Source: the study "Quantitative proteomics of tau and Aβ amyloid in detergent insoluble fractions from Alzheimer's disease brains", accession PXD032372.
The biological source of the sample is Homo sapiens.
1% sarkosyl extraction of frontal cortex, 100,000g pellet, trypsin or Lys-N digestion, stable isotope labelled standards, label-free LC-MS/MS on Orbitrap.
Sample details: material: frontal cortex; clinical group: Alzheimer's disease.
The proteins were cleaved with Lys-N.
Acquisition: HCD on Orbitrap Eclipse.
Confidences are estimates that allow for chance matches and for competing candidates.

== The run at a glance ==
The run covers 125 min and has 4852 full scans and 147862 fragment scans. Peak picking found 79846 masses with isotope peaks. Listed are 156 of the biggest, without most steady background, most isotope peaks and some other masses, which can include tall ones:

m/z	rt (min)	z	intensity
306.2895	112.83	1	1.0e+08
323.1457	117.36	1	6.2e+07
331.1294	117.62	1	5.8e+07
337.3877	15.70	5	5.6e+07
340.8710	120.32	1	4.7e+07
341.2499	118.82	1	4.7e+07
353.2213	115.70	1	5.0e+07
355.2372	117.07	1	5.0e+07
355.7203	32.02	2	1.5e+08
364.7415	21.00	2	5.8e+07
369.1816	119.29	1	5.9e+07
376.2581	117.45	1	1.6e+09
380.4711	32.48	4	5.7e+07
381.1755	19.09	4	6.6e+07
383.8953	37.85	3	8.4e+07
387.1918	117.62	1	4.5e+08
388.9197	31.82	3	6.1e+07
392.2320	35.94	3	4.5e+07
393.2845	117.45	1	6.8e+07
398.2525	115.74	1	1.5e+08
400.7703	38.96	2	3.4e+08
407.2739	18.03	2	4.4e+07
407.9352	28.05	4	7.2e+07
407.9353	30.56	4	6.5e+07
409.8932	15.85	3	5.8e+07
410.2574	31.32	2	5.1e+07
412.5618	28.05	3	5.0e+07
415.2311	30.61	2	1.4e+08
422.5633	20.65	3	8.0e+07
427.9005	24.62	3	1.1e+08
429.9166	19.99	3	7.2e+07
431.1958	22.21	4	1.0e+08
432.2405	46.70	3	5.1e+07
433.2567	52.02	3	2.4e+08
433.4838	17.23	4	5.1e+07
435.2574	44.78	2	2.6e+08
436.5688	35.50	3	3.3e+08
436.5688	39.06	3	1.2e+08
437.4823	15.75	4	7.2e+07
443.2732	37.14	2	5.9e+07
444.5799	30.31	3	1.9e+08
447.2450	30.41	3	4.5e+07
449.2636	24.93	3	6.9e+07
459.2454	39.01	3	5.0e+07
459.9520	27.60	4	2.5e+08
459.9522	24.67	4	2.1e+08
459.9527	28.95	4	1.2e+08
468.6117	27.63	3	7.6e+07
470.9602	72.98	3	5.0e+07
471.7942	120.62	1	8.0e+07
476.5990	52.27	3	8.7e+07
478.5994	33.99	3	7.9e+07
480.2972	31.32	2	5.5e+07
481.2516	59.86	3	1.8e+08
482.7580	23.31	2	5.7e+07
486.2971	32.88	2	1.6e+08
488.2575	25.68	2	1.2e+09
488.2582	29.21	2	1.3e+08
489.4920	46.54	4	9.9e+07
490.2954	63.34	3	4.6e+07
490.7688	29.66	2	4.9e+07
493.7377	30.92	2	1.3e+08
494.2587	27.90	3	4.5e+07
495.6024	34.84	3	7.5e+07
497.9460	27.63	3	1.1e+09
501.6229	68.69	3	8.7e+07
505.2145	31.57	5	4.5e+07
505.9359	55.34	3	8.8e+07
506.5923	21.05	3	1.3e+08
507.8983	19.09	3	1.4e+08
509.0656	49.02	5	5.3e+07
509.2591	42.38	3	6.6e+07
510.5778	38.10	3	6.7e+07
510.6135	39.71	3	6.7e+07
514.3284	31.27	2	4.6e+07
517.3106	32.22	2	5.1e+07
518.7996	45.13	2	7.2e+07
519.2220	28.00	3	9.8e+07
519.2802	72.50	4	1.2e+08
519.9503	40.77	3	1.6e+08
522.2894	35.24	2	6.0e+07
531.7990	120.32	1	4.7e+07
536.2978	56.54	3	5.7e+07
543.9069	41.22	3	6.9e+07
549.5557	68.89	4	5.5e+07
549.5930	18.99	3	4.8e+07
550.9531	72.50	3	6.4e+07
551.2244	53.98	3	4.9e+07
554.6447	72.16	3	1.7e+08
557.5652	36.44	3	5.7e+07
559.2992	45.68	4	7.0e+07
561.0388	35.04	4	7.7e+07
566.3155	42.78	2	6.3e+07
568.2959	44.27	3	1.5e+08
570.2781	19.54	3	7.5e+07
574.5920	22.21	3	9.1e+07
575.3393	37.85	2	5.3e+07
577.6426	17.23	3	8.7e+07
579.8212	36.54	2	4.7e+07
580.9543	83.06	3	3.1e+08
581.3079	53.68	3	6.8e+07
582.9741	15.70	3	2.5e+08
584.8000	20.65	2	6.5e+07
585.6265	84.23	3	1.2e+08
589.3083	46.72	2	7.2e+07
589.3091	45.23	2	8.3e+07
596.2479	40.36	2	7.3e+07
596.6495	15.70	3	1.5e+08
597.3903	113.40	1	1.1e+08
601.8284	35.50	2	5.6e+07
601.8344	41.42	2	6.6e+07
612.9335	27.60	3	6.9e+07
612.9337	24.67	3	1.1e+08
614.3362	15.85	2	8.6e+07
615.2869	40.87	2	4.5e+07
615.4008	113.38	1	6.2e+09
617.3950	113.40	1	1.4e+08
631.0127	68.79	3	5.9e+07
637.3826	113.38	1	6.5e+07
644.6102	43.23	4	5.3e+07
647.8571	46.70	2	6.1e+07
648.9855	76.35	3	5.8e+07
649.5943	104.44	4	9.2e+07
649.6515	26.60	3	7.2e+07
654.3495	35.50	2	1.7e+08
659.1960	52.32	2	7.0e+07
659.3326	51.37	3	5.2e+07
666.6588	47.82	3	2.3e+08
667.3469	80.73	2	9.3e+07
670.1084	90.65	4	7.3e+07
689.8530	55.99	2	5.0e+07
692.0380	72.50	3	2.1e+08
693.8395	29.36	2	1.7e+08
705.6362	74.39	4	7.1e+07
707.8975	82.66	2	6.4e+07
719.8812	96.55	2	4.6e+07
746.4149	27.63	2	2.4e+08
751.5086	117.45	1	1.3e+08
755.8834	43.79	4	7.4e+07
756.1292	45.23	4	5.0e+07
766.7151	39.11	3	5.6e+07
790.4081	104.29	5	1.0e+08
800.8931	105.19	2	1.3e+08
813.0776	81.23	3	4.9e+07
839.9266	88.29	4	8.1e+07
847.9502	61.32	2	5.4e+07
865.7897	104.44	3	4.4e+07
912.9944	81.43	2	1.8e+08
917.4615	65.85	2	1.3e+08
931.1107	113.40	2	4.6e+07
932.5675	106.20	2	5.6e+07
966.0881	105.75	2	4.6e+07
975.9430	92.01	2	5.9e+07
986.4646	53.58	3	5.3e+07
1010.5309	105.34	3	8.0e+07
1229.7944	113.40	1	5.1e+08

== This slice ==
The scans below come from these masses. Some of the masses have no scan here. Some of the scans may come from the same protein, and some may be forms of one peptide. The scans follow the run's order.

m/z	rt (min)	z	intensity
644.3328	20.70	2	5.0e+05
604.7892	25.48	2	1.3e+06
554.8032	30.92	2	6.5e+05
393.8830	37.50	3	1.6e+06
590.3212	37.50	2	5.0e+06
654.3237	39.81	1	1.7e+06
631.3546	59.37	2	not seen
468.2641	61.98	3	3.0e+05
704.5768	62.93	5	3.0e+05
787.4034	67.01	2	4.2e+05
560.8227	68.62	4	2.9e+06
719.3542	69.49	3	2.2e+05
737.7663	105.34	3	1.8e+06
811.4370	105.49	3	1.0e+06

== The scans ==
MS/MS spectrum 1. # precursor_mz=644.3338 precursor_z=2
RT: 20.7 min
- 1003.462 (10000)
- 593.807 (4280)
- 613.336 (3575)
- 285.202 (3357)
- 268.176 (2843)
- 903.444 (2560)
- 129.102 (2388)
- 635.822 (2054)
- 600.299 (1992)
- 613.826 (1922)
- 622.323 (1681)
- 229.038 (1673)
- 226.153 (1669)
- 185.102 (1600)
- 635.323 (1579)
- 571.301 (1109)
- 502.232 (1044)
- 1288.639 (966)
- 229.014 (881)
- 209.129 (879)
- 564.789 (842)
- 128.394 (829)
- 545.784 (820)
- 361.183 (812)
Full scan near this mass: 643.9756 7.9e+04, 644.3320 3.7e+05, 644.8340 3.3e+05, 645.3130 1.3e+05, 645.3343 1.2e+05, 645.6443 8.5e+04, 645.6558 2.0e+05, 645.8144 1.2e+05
Fragment assignments: -
Likeliest peptide: unknown

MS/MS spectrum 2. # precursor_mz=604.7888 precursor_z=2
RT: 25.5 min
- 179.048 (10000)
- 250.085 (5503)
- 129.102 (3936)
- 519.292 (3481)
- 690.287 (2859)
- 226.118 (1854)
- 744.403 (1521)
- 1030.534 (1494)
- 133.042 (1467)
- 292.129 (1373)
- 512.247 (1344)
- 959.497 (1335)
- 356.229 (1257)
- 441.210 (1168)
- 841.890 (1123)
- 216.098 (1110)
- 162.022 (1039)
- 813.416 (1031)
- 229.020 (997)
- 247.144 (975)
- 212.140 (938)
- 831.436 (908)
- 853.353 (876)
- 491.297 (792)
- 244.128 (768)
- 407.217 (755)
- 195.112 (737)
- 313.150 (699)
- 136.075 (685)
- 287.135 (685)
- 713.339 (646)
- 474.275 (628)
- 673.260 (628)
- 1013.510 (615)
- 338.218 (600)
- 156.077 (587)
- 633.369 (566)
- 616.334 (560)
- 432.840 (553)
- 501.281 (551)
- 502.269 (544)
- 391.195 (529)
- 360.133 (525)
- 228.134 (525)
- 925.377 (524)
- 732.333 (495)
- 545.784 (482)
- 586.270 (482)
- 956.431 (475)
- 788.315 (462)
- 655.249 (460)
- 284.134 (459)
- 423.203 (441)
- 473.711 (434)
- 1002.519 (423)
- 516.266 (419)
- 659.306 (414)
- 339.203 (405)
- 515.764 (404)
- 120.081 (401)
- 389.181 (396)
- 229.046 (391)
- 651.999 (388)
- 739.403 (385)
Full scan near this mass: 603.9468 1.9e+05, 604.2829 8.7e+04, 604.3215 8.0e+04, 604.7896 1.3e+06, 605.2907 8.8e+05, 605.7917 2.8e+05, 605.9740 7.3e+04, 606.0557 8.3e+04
Fragment assignments: y1 +C[Carbamidomethyl] (179.048) | y2 +A (250.085) | y6 (690.287) | y7 +Y (853.353) | b3 +KVQ (356.229) | b4 +Y (519.292) | b6 +PQ (744.403) | b7 +S (831.436) | b8 +Q (959.497) | b9 +A (1030.534) | b9++ (515.764) | y3-H2O (360.133) | y6-NH3 (673.260) | b3-H2O (338.218) | b3-NH3 (339.203) | b4-H2O (501.281) | b4-NH3 (502.269) | b7-H2O (813.416) | b7-H2O++ (407.217) | b9-NH3 (1013.510) | a4 (491.297) | int QS (216.098) | int PQ (226.118) | int VQ (228.134) | int SQA (287.135) | int QY (292.129) | int PQS (313.150) | int QYP (389.181) | int VQY (391.195) | int PQSQ (441.210) | int PQSQA (512.247) | immonium C(cam) (133.042) | immonium Y (136.075) | b9++ 13C (516.266)
Likeliest peptide: KVQYPQSQAC[Carbamidomethyl]
How sure: 0.99
Also possible: n/a
Source protein: Cytoplasmic dynein 1 heavy chain 1 (DYNC1H1, Q14204)

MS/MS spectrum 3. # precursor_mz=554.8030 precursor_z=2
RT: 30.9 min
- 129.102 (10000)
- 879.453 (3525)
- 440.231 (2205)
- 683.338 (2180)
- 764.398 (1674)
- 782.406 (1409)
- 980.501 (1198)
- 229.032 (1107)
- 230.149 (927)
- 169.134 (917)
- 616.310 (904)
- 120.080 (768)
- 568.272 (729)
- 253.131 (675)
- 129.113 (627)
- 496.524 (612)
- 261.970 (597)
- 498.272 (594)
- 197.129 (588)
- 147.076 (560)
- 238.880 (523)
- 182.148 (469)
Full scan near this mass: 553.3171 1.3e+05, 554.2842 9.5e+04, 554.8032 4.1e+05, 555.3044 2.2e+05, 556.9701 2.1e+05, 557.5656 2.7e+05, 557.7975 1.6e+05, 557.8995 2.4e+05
Fragment assignments: y2 +HP (253.131) | y6 (683.338) | y7 +V (782.406) | y8 +P (879.453) | y8++ (440.231) | y9 +T (980.501) | b2 +KT (230.149) | y7-H2O (764.398) | int PV-CO (169.134) | int PV (197.129)
Likeliest peptide: KTPVSITEHP
How sure: 0.99
Also possible: n/a
Source protein: Cytoplasmic dynein 1 heavy chain 1 (DYNC1H1, Q14204)

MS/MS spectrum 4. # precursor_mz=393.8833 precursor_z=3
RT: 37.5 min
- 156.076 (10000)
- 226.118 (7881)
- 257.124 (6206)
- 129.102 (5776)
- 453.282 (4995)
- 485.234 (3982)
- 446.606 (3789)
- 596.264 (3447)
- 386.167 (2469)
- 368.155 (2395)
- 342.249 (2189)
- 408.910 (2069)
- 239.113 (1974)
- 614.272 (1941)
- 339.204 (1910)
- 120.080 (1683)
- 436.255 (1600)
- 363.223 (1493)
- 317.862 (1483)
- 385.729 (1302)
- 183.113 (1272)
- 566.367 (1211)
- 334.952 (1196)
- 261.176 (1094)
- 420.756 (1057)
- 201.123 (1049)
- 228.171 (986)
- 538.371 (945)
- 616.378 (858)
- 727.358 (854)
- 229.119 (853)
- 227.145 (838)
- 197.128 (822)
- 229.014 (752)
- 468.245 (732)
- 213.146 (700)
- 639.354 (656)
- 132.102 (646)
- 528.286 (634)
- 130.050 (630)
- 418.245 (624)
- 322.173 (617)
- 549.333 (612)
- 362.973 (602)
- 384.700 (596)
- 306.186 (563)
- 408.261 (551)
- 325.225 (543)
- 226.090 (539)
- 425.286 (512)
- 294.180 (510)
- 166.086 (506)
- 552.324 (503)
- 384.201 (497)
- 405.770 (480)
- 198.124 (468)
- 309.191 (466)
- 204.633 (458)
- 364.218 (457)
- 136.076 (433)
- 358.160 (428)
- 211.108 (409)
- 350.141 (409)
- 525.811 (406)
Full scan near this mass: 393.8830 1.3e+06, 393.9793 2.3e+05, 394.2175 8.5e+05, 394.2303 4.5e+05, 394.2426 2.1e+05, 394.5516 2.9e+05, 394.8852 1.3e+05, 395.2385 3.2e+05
Fragment assignments: y1 +H (156.076) | y2 +T (257.124) | y3 +E (386.167) | y4 +V (485.234) | y5 +E (614.272) | y6 +I (727.358) | b2 +KV (228.171) | b3 +P (325.225) | b4 +Q (453.282) | b4++ (227.145) | b5 +I (566.367) | y2-H2O (239.113) | y3-H2O (368.155) | y5-H2O (596.264) | b4-NH3 (436.255) | b5-NH3 (549.333) | b6-H2O++ (339.204) | a4 (425.286) | a5 (538.371) | int VP (197.128) | int PQ-CO (198.124) | int EV-CO (201.123) | int EV-H2O (211.108) | int PQ (226.118) | int EV (229.119) | int EVE (358.160) | int PQIE (468.245)
Likeliest peptide: KVPQIEVETH
How sure: 0.99
Also possible: n/a
Source protein: Cytoplasmic dynein 1 heavy chain 1 (DYNC1H1, Q14204)

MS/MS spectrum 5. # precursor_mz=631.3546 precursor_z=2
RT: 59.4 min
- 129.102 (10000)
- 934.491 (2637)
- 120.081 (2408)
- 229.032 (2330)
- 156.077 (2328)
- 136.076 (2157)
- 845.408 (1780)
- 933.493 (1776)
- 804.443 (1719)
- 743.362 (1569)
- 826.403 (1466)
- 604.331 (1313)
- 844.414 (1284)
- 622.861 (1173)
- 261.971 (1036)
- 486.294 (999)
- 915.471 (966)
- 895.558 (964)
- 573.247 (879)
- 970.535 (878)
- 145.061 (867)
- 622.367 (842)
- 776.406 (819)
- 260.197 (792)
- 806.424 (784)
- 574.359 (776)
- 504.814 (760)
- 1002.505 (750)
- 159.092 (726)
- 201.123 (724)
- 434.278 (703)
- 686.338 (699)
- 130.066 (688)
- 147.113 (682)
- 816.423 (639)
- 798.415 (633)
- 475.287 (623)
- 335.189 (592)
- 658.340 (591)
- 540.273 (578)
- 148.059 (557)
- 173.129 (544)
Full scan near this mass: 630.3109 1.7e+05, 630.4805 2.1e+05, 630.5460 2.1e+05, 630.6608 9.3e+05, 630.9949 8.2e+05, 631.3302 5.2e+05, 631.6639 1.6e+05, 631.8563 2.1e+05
Fragment assignments: y2 +KL (260.197) | y4 +PE (486.294) | y8 (970.535) | b6 (776.406) | b8 +PE (1002.505) | immonium Y (136.076)
Likeliest peptide: KYLEELPEKL
How sure: 0.90
Also possible: n/a
Source protein: Glutathione S-transferase Mu 5 (GSTM5, P46439) (or a close relative)

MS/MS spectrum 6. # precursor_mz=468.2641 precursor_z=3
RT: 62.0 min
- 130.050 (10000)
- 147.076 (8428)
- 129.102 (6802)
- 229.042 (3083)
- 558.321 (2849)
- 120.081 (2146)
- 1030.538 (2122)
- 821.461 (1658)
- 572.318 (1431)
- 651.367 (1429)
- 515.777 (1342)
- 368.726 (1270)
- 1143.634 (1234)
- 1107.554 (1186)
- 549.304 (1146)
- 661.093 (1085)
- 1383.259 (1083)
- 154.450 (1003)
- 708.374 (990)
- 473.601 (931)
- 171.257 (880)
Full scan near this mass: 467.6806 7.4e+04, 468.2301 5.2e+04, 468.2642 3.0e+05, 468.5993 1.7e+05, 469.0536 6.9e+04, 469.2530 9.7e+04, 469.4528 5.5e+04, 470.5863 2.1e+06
Fragment assignments: y1 +Q (147.076) | b9 (1030.538) | b9++ (515.777) | b10 +L (1143.634) | b10++ (572.318) | y1-NH3 (130.050)
Likeliest peptide: KLSTKDVEELIQ
How sure: 0.90
Also possible: n/a
Source protein: Isoform 6 of PALM2-AKAP2 fusion protein (PALM2AKAP2, Q9Y2D5-8) (or a close relative)

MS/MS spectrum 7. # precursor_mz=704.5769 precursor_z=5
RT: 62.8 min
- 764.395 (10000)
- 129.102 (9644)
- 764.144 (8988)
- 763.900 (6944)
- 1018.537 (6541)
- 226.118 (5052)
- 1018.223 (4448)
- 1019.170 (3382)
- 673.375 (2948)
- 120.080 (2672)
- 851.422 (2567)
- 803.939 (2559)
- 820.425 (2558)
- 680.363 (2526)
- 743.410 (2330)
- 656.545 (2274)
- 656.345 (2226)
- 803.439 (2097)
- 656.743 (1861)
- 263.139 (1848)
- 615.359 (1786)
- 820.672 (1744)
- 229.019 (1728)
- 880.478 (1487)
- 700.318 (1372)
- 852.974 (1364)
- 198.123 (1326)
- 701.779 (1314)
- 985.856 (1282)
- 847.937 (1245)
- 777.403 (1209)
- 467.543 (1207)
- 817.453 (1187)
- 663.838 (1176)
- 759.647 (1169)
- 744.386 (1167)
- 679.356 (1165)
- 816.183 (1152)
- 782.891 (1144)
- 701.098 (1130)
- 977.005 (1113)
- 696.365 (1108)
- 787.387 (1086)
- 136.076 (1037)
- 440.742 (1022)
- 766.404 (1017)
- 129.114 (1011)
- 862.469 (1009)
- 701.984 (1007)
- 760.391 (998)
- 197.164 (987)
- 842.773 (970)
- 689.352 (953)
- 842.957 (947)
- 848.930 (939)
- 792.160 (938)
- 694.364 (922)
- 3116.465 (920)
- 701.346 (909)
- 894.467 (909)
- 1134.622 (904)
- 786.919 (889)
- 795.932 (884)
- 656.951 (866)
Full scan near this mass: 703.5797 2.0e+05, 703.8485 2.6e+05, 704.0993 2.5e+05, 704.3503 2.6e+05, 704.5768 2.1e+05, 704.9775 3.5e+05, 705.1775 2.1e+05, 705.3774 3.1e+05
Fragment assignments: y6 (615.359) | y7 +Q (743.410) | y8 +H (880.478) | y8++ (440.742) | y12++ (680.363) | y14++ +FV (803.439) | y15++ +V (852.974) | y18+++ +NSC[Carbamidomethyl] (689.352) | y26+++ (985.856) | y29^5 +PQP (656.345) | b20+++ (766.404) | b22+++ +QT (842.773) | immonium F (120.080) | immonium R (129.114) | y29^5 13C (656.545) | y29^5 13C2 (656.743) | y14++ 13C (803.939)
Likeliest peptide: KLPQPPSHREAIVNSC[Carbamidomethyl]VFVHQTLHQANARLA
How sure: 0.90
Also possible: n/a
Source protein: Cytoplasmic dynein 1 heavy chain 1 (DYNC1H1, Q14204)

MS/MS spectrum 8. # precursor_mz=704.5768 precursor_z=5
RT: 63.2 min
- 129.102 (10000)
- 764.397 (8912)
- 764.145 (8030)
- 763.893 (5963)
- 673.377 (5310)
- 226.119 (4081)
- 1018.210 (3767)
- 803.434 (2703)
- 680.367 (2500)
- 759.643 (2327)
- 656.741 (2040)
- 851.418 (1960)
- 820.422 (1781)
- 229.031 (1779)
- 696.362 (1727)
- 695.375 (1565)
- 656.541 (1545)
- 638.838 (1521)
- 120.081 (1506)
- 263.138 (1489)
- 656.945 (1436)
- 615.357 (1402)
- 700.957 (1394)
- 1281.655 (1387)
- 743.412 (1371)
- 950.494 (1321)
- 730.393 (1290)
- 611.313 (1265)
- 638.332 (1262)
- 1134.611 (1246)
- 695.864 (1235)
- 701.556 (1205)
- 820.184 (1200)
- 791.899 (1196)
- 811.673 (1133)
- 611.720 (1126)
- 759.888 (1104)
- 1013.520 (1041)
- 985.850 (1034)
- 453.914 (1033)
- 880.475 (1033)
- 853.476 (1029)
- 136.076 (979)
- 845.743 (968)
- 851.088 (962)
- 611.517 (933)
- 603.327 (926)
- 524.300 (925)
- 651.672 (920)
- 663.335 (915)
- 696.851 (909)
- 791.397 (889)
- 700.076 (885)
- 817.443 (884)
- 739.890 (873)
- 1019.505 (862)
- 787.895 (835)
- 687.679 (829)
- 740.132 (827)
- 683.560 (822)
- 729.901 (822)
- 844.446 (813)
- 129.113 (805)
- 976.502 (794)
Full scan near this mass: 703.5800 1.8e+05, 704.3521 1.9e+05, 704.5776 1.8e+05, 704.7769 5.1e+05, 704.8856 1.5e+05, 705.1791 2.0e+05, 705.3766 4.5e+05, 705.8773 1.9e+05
The same precursor as scan 7 and at about the same time. Shared peaks include scan 7's y6, y7, y8, y12++, y14++ and y26+++.
Fragment assignments: y6 (615.357) | y7 +Q (743.412) | y8 +H (880.475) | y12++ (680.367) | y12+++ (453.914) | y13++ +V (729.901) | y14++ +F (803.434) | y17++ +SC[Carbamidomethyl]V (976.502) | y26+++ (985.850) | y11-NH3++ (603.327) | immonium F (120.081) | immonium R (129.113)
Likeliest peptide: KLPQPPSHREAIVNSC[Carbamidomethyl]VFVHQTLHQANARLA
How sure: 0.90
Also possible: n/a
Source protein: Cytoplasmic dynein 1 heavy chain 1 (DYNC1H1, Q14204)

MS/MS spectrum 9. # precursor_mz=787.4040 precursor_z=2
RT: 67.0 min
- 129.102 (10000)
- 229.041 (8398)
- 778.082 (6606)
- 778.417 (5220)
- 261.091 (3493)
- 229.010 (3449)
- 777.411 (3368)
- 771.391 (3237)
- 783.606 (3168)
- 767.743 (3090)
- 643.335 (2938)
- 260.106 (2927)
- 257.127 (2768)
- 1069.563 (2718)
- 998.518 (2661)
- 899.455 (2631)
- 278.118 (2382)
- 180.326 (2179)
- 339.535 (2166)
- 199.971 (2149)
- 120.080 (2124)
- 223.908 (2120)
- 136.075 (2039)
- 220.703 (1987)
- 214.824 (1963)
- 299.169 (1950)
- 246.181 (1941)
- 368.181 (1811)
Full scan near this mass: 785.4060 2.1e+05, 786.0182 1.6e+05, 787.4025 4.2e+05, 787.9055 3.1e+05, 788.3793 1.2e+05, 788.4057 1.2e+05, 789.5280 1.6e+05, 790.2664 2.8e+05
Fragment assignments: y2 +QM (278.118) | b6 (643.335) | b7 +Q (771.391) | b8 +Q (899.455) | b9 +V (998.518) | b10 +A (1069.563) | y2-H2O (260.106) | y2-NH3 (261.091) | int QVA (299.169)
Likeliest peptide: KDSAIQQQVANLQM
How sure: 0.90
Also possible: n/a
Source protein: Cytoplasmic dynein 1 heavy chain 1 (DYNC1H1, Q14204)

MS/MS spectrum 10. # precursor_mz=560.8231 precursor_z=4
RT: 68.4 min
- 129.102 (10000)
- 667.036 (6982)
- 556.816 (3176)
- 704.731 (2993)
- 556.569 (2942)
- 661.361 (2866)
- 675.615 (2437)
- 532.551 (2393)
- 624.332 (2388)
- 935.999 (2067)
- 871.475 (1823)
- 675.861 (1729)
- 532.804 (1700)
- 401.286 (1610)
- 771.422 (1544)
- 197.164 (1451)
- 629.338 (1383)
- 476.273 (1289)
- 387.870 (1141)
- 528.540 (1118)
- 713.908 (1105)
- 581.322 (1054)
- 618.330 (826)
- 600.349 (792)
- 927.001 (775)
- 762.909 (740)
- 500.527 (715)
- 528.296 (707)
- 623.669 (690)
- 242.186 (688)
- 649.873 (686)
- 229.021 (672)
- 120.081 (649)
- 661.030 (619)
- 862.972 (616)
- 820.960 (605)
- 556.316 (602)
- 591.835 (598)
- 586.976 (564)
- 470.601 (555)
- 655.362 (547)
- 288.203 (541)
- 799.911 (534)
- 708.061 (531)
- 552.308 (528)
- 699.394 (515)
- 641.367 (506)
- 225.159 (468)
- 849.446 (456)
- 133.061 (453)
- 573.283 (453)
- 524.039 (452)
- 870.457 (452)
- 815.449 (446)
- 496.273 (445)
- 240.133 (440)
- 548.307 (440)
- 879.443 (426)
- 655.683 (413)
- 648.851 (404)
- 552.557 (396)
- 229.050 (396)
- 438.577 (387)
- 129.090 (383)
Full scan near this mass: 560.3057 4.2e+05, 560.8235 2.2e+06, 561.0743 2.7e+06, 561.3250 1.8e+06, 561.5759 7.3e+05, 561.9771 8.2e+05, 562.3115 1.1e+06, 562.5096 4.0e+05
Fragment assignments: y2 +RI (288.203) | y3 +L (401.286) | y9++ (600.349) | y10++ +V (649.873) | y11++ +Q (713.908) | y11+++ (476.273) | y12++ +D (771.422) | y13++ +V (820.960) | y14++ +T (871.475) | y14+++ (581.322) | y15++ +E (935.999) | y15+++ (624.332) | y16+++ +K (667.036) | y16++++ (500.527) | y17+++ +I (704.731) | b2 +KI (242.186) | b14++ (862.972) | y9-NH3++ (591.835) | y10-NH3++ (641.367) | y12-NH3++ (762.909) | y15-H2O++ (927.001) | b2-NH3 (225.159) | precursor-H2O++++ (556.316) | precursor-NH3++++ (556.569) | precursor-NH3++++ 13C (556.816)
Likeliest peptide: KIKETVDQVEELRRDLRI
How sure: 0.99
Also possible: n/a
Source protein: Cytoplasmic dynein 1 heavy chain 1 (DYNC1H1, Q14204)

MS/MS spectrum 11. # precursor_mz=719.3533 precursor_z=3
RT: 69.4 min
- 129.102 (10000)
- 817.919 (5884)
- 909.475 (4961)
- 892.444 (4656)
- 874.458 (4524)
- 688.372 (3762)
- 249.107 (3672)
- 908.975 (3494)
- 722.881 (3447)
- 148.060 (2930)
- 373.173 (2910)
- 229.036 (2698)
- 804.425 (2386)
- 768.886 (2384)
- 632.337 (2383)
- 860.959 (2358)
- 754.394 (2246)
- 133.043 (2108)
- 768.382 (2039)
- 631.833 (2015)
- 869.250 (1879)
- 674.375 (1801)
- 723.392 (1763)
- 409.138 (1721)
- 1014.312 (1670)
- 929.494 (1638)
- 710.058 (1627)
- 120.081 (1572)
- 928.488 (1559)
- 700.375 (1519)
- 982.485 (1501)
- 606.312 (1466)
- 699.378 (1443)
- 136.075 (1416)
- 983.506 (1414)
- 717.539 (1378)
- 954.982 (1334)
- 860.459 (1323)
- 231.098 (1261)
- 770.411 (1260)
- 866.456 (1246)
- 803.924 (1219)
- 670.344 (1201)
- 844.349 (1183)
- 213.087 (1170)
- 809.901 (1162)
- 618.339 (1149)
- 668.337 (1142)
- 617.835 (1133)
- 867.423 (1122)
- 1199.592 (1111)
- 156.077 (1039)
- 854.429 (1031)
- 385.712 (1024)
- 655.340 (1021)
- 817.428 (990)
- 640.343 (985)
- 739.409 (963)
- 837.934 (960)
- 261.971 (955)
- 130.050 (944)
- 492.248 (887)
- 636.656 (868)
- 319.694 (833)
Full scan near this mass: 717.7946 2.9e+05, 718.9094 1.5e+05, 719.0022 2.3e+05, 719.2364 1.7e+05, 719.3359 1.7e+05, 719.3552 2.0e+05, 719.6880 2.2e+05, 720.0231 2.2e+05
Fragment assignments: y1 +E (148.060) | y2 +T (249.107) | y3 +C[Carbamidomethyl] (409.138) | y15++ (892.444) | b3 +KED (373.173) | b13++ (768.382) | b14++ +V (817.919) | b15++ +L (874.458) | y1-H2O (130.050) | y2-H2O (231.098) | immonium F (120.081) | immonium C(cam) (133.043) | immonium Y (136.075) | b13++ 13C (768.886)
Likeliest peptide: KEDPRSFYERGVAVLC[Carbamidomethyl]TE
How sure: 0.90
Also possible: n/a
Source protein: Cytoplasmic dynein 1 heavy chain 1 (DYNC1H1, Q14204)

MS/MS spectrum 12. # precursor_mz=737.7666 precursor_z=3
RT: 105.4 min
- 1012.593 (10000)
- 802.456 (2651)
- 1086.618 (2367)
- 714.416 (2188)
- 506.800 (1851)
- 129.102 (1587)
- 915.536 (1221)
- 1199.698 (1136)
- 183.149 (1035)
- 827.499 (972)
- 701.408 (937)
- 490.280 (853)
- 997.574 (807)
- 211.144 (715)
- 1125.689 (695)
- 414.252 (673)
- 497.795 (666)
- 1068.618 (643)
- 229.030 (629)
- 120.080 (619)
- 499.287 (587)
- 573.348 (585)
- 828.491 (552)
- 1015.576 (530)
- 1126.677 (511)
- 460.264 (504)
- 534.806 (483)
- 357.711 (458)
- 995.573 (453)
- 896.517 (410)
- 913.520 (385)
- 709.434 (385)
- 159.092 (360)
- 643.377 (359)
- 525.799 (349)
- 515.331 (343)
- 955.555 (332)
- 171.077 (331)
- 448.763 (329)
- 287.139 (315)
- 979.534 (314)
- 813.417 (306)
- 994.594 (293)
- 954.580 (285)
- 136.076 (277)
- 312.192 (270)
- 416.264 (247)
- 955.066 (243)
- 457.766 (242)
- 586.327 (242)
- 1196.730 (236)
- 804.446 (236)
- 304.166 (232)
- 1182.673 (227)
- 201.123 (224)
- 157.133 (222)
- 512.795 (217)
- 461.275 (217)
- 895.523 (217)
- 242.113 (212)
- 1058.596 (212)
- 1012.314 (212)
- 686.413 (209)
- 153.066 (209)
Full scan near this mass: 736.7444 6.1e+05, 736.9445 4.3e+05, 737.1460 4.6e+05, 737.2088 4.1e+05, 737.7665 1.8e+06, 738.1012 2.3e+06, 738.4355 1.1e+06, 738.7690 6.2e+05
Fragment assignments: y2 +WV (304.166) | y3 +R (460.264) | y4 +L (573.348) | y5 +Q (701.408) | y6 +T (802.456) | y7 +L (915.536) | y8 +P (1012.593) | y8++ (506.800) | y9 +L (1125.689) | b6 (643.377) | b7 +A (714.416) | b7++ (357.711) | b8 +I (827.499) | b8++ (414.252) | b9++ +S (457.766) | b10 +T (1015.576) | b11 +A (1086.618) | b12 +L (1199.698) | y8-H2O (994.594) | y8-NH3 (995.573) | y8-H2O++ (497.795) | b3-NH3 (312.192) | b9-H2O (896.517) | b9-H2O++ (448.763) | b10-H2O (997.574) | b10-H2O++ (499.287) | b11-H2O++ (534.806) | b12-NH3 (1182.673) | int LP-CO (183.149) | int LS (201.123) | int LP (211.144) | int PLTQLR (709.434) | immonium W (159.092)
Likeliest peptide: KLSLSNAISTALPLTQLRWV
How sure: 0.99
Also possible: n/a
Source protein: Cytoplasmic dynein 1 heavy chain 1 (DYNC1H1, Q14204)

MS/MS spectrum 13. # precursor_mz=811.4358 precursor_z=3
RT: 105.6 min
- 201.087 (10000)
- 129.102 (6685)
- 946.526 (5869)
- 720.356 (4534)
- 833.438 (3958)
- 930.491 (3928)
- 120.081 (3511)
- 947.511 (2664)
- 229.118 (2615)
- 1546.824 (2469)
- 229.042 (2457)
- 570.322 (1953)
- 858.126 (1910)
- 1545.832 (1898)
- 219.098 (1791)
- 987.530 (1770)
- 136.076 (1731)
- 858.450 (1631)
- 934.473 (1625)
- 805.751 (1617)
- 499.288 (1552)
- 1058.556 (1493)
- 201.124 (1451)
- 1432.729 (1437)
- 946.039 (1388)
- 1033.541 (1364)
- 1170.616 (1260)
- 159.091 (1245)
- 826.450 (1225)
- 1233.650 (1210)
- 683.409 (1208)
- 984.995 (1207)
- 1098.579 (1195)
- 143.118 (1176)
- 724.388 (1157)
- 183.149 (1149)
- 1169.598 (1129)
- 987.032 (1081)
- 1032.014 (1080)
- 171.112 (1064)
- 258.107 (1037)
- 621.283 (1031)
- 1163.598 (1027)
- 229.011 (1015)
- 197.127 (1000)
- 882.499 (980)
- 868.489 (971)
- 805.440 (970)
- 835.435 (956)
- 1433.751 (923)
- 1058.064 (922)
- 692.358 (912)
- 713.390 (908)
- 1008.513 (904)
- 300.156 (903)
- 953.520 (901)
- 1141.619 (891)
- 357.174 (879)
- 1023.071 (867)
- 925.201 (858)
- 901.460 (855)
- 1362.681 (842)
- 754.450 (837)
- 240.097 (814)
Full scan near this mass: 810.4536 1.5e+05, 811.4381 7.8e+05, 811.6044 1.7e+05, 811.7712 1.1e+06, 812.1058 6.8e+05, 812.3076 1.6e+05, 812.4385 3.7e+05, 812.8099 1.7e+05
Fragment assignments: y2 +EA (219.098) | b5 (621.283) | b6 +V (720.356) | b7 +L (833.438) | b8 +I (946.526) | b9 +S (1033.541) | b11 +EA (1233.650) | b13 +QA (1432.729) | b14 +I (1545.832) | b17++ +KAD (930.491) | b18++ +L (987.032) | b20++ +AA (1058.064) | y2-H2O (201.087) | y3-H2O (300.156) | b21-H2O++ (1098.579) | b22-NH3++ (1163.598) | a6 (692.358) | precursor-H2O+++ (805.440) | precursor-NH3+++ (805.751) | int AV-CO (143.118) | int AV (171.112) | int IS (201.124) | int DL (229.118) | immonium Y (136.076) | b18++ 13C (987.530) | b20++ 13C (1058.556) | b14 13C (1546.824)
Likeliest peptide: KEEYAVLISEAQAIKADLAAVEA
How sure: 0.99
Also possible: n/a
Source protein: Cytoplasmic dynein 1 heavy chain 1 (DYNC1H1, Q14204)

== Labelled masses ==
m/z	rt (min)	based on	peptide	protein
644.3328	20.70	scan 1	not assigned	-
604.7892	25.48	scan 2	KVQYPQSQAC[Carbamidomethyl]	DYNC1H1
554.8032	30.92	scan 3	KTPVSITEHP	DYNC1H1
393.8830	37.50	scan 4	KVPQIEVETH	DYNC1H1
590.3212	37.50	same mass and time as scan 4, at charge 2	KVPQIEVETH	DYNC1H1
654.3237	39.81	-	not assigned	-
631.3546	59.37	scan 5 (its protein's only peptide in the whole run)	KYLEELPEKL	GSTM5 (or a close relative) (rests on one peptide)
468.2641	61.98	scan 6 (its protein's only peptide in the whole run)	KLSTKDVEELIQ	PALM2AKAP2 (or a close relative) (rests on one peptide)
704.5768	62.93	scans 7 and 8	KLPQPPSHREAIVNSC[Carbamidomethyl]VFVHQTLHQANARLA	DYNC1H1
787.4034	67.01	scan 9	KDSAIQQQVANLQM	DYNC1H1
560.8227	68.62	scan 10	KIKETVDQVEELRRDLRI	DYNC1H1
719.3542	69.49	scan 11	KEDPRSFYERGVAVLC[Carbamidomethyl]TE	DYNC1H1
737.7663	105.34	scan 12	KLSLSNAISTALPLTQLRWV	DYNC1H1
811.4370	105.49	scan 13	KEEYAVLISEAQAIKADLAAVEA	DYNC1H1

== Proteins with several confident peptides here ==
- Scans 2, 3, 4, 7, 8, 9, 10, 11, 12 and 13: 9 peptides of Cytoplasmic dynein 1 heavy chain 1 (DYNC1H1, Q14204). These scans cover residues 624-633, 1228-1241, 1687-1696, 2551-2560, 3132-3162, 3207-3224, 3448-3470, 4574-4593 and 4629-4646 of its 4646 residues.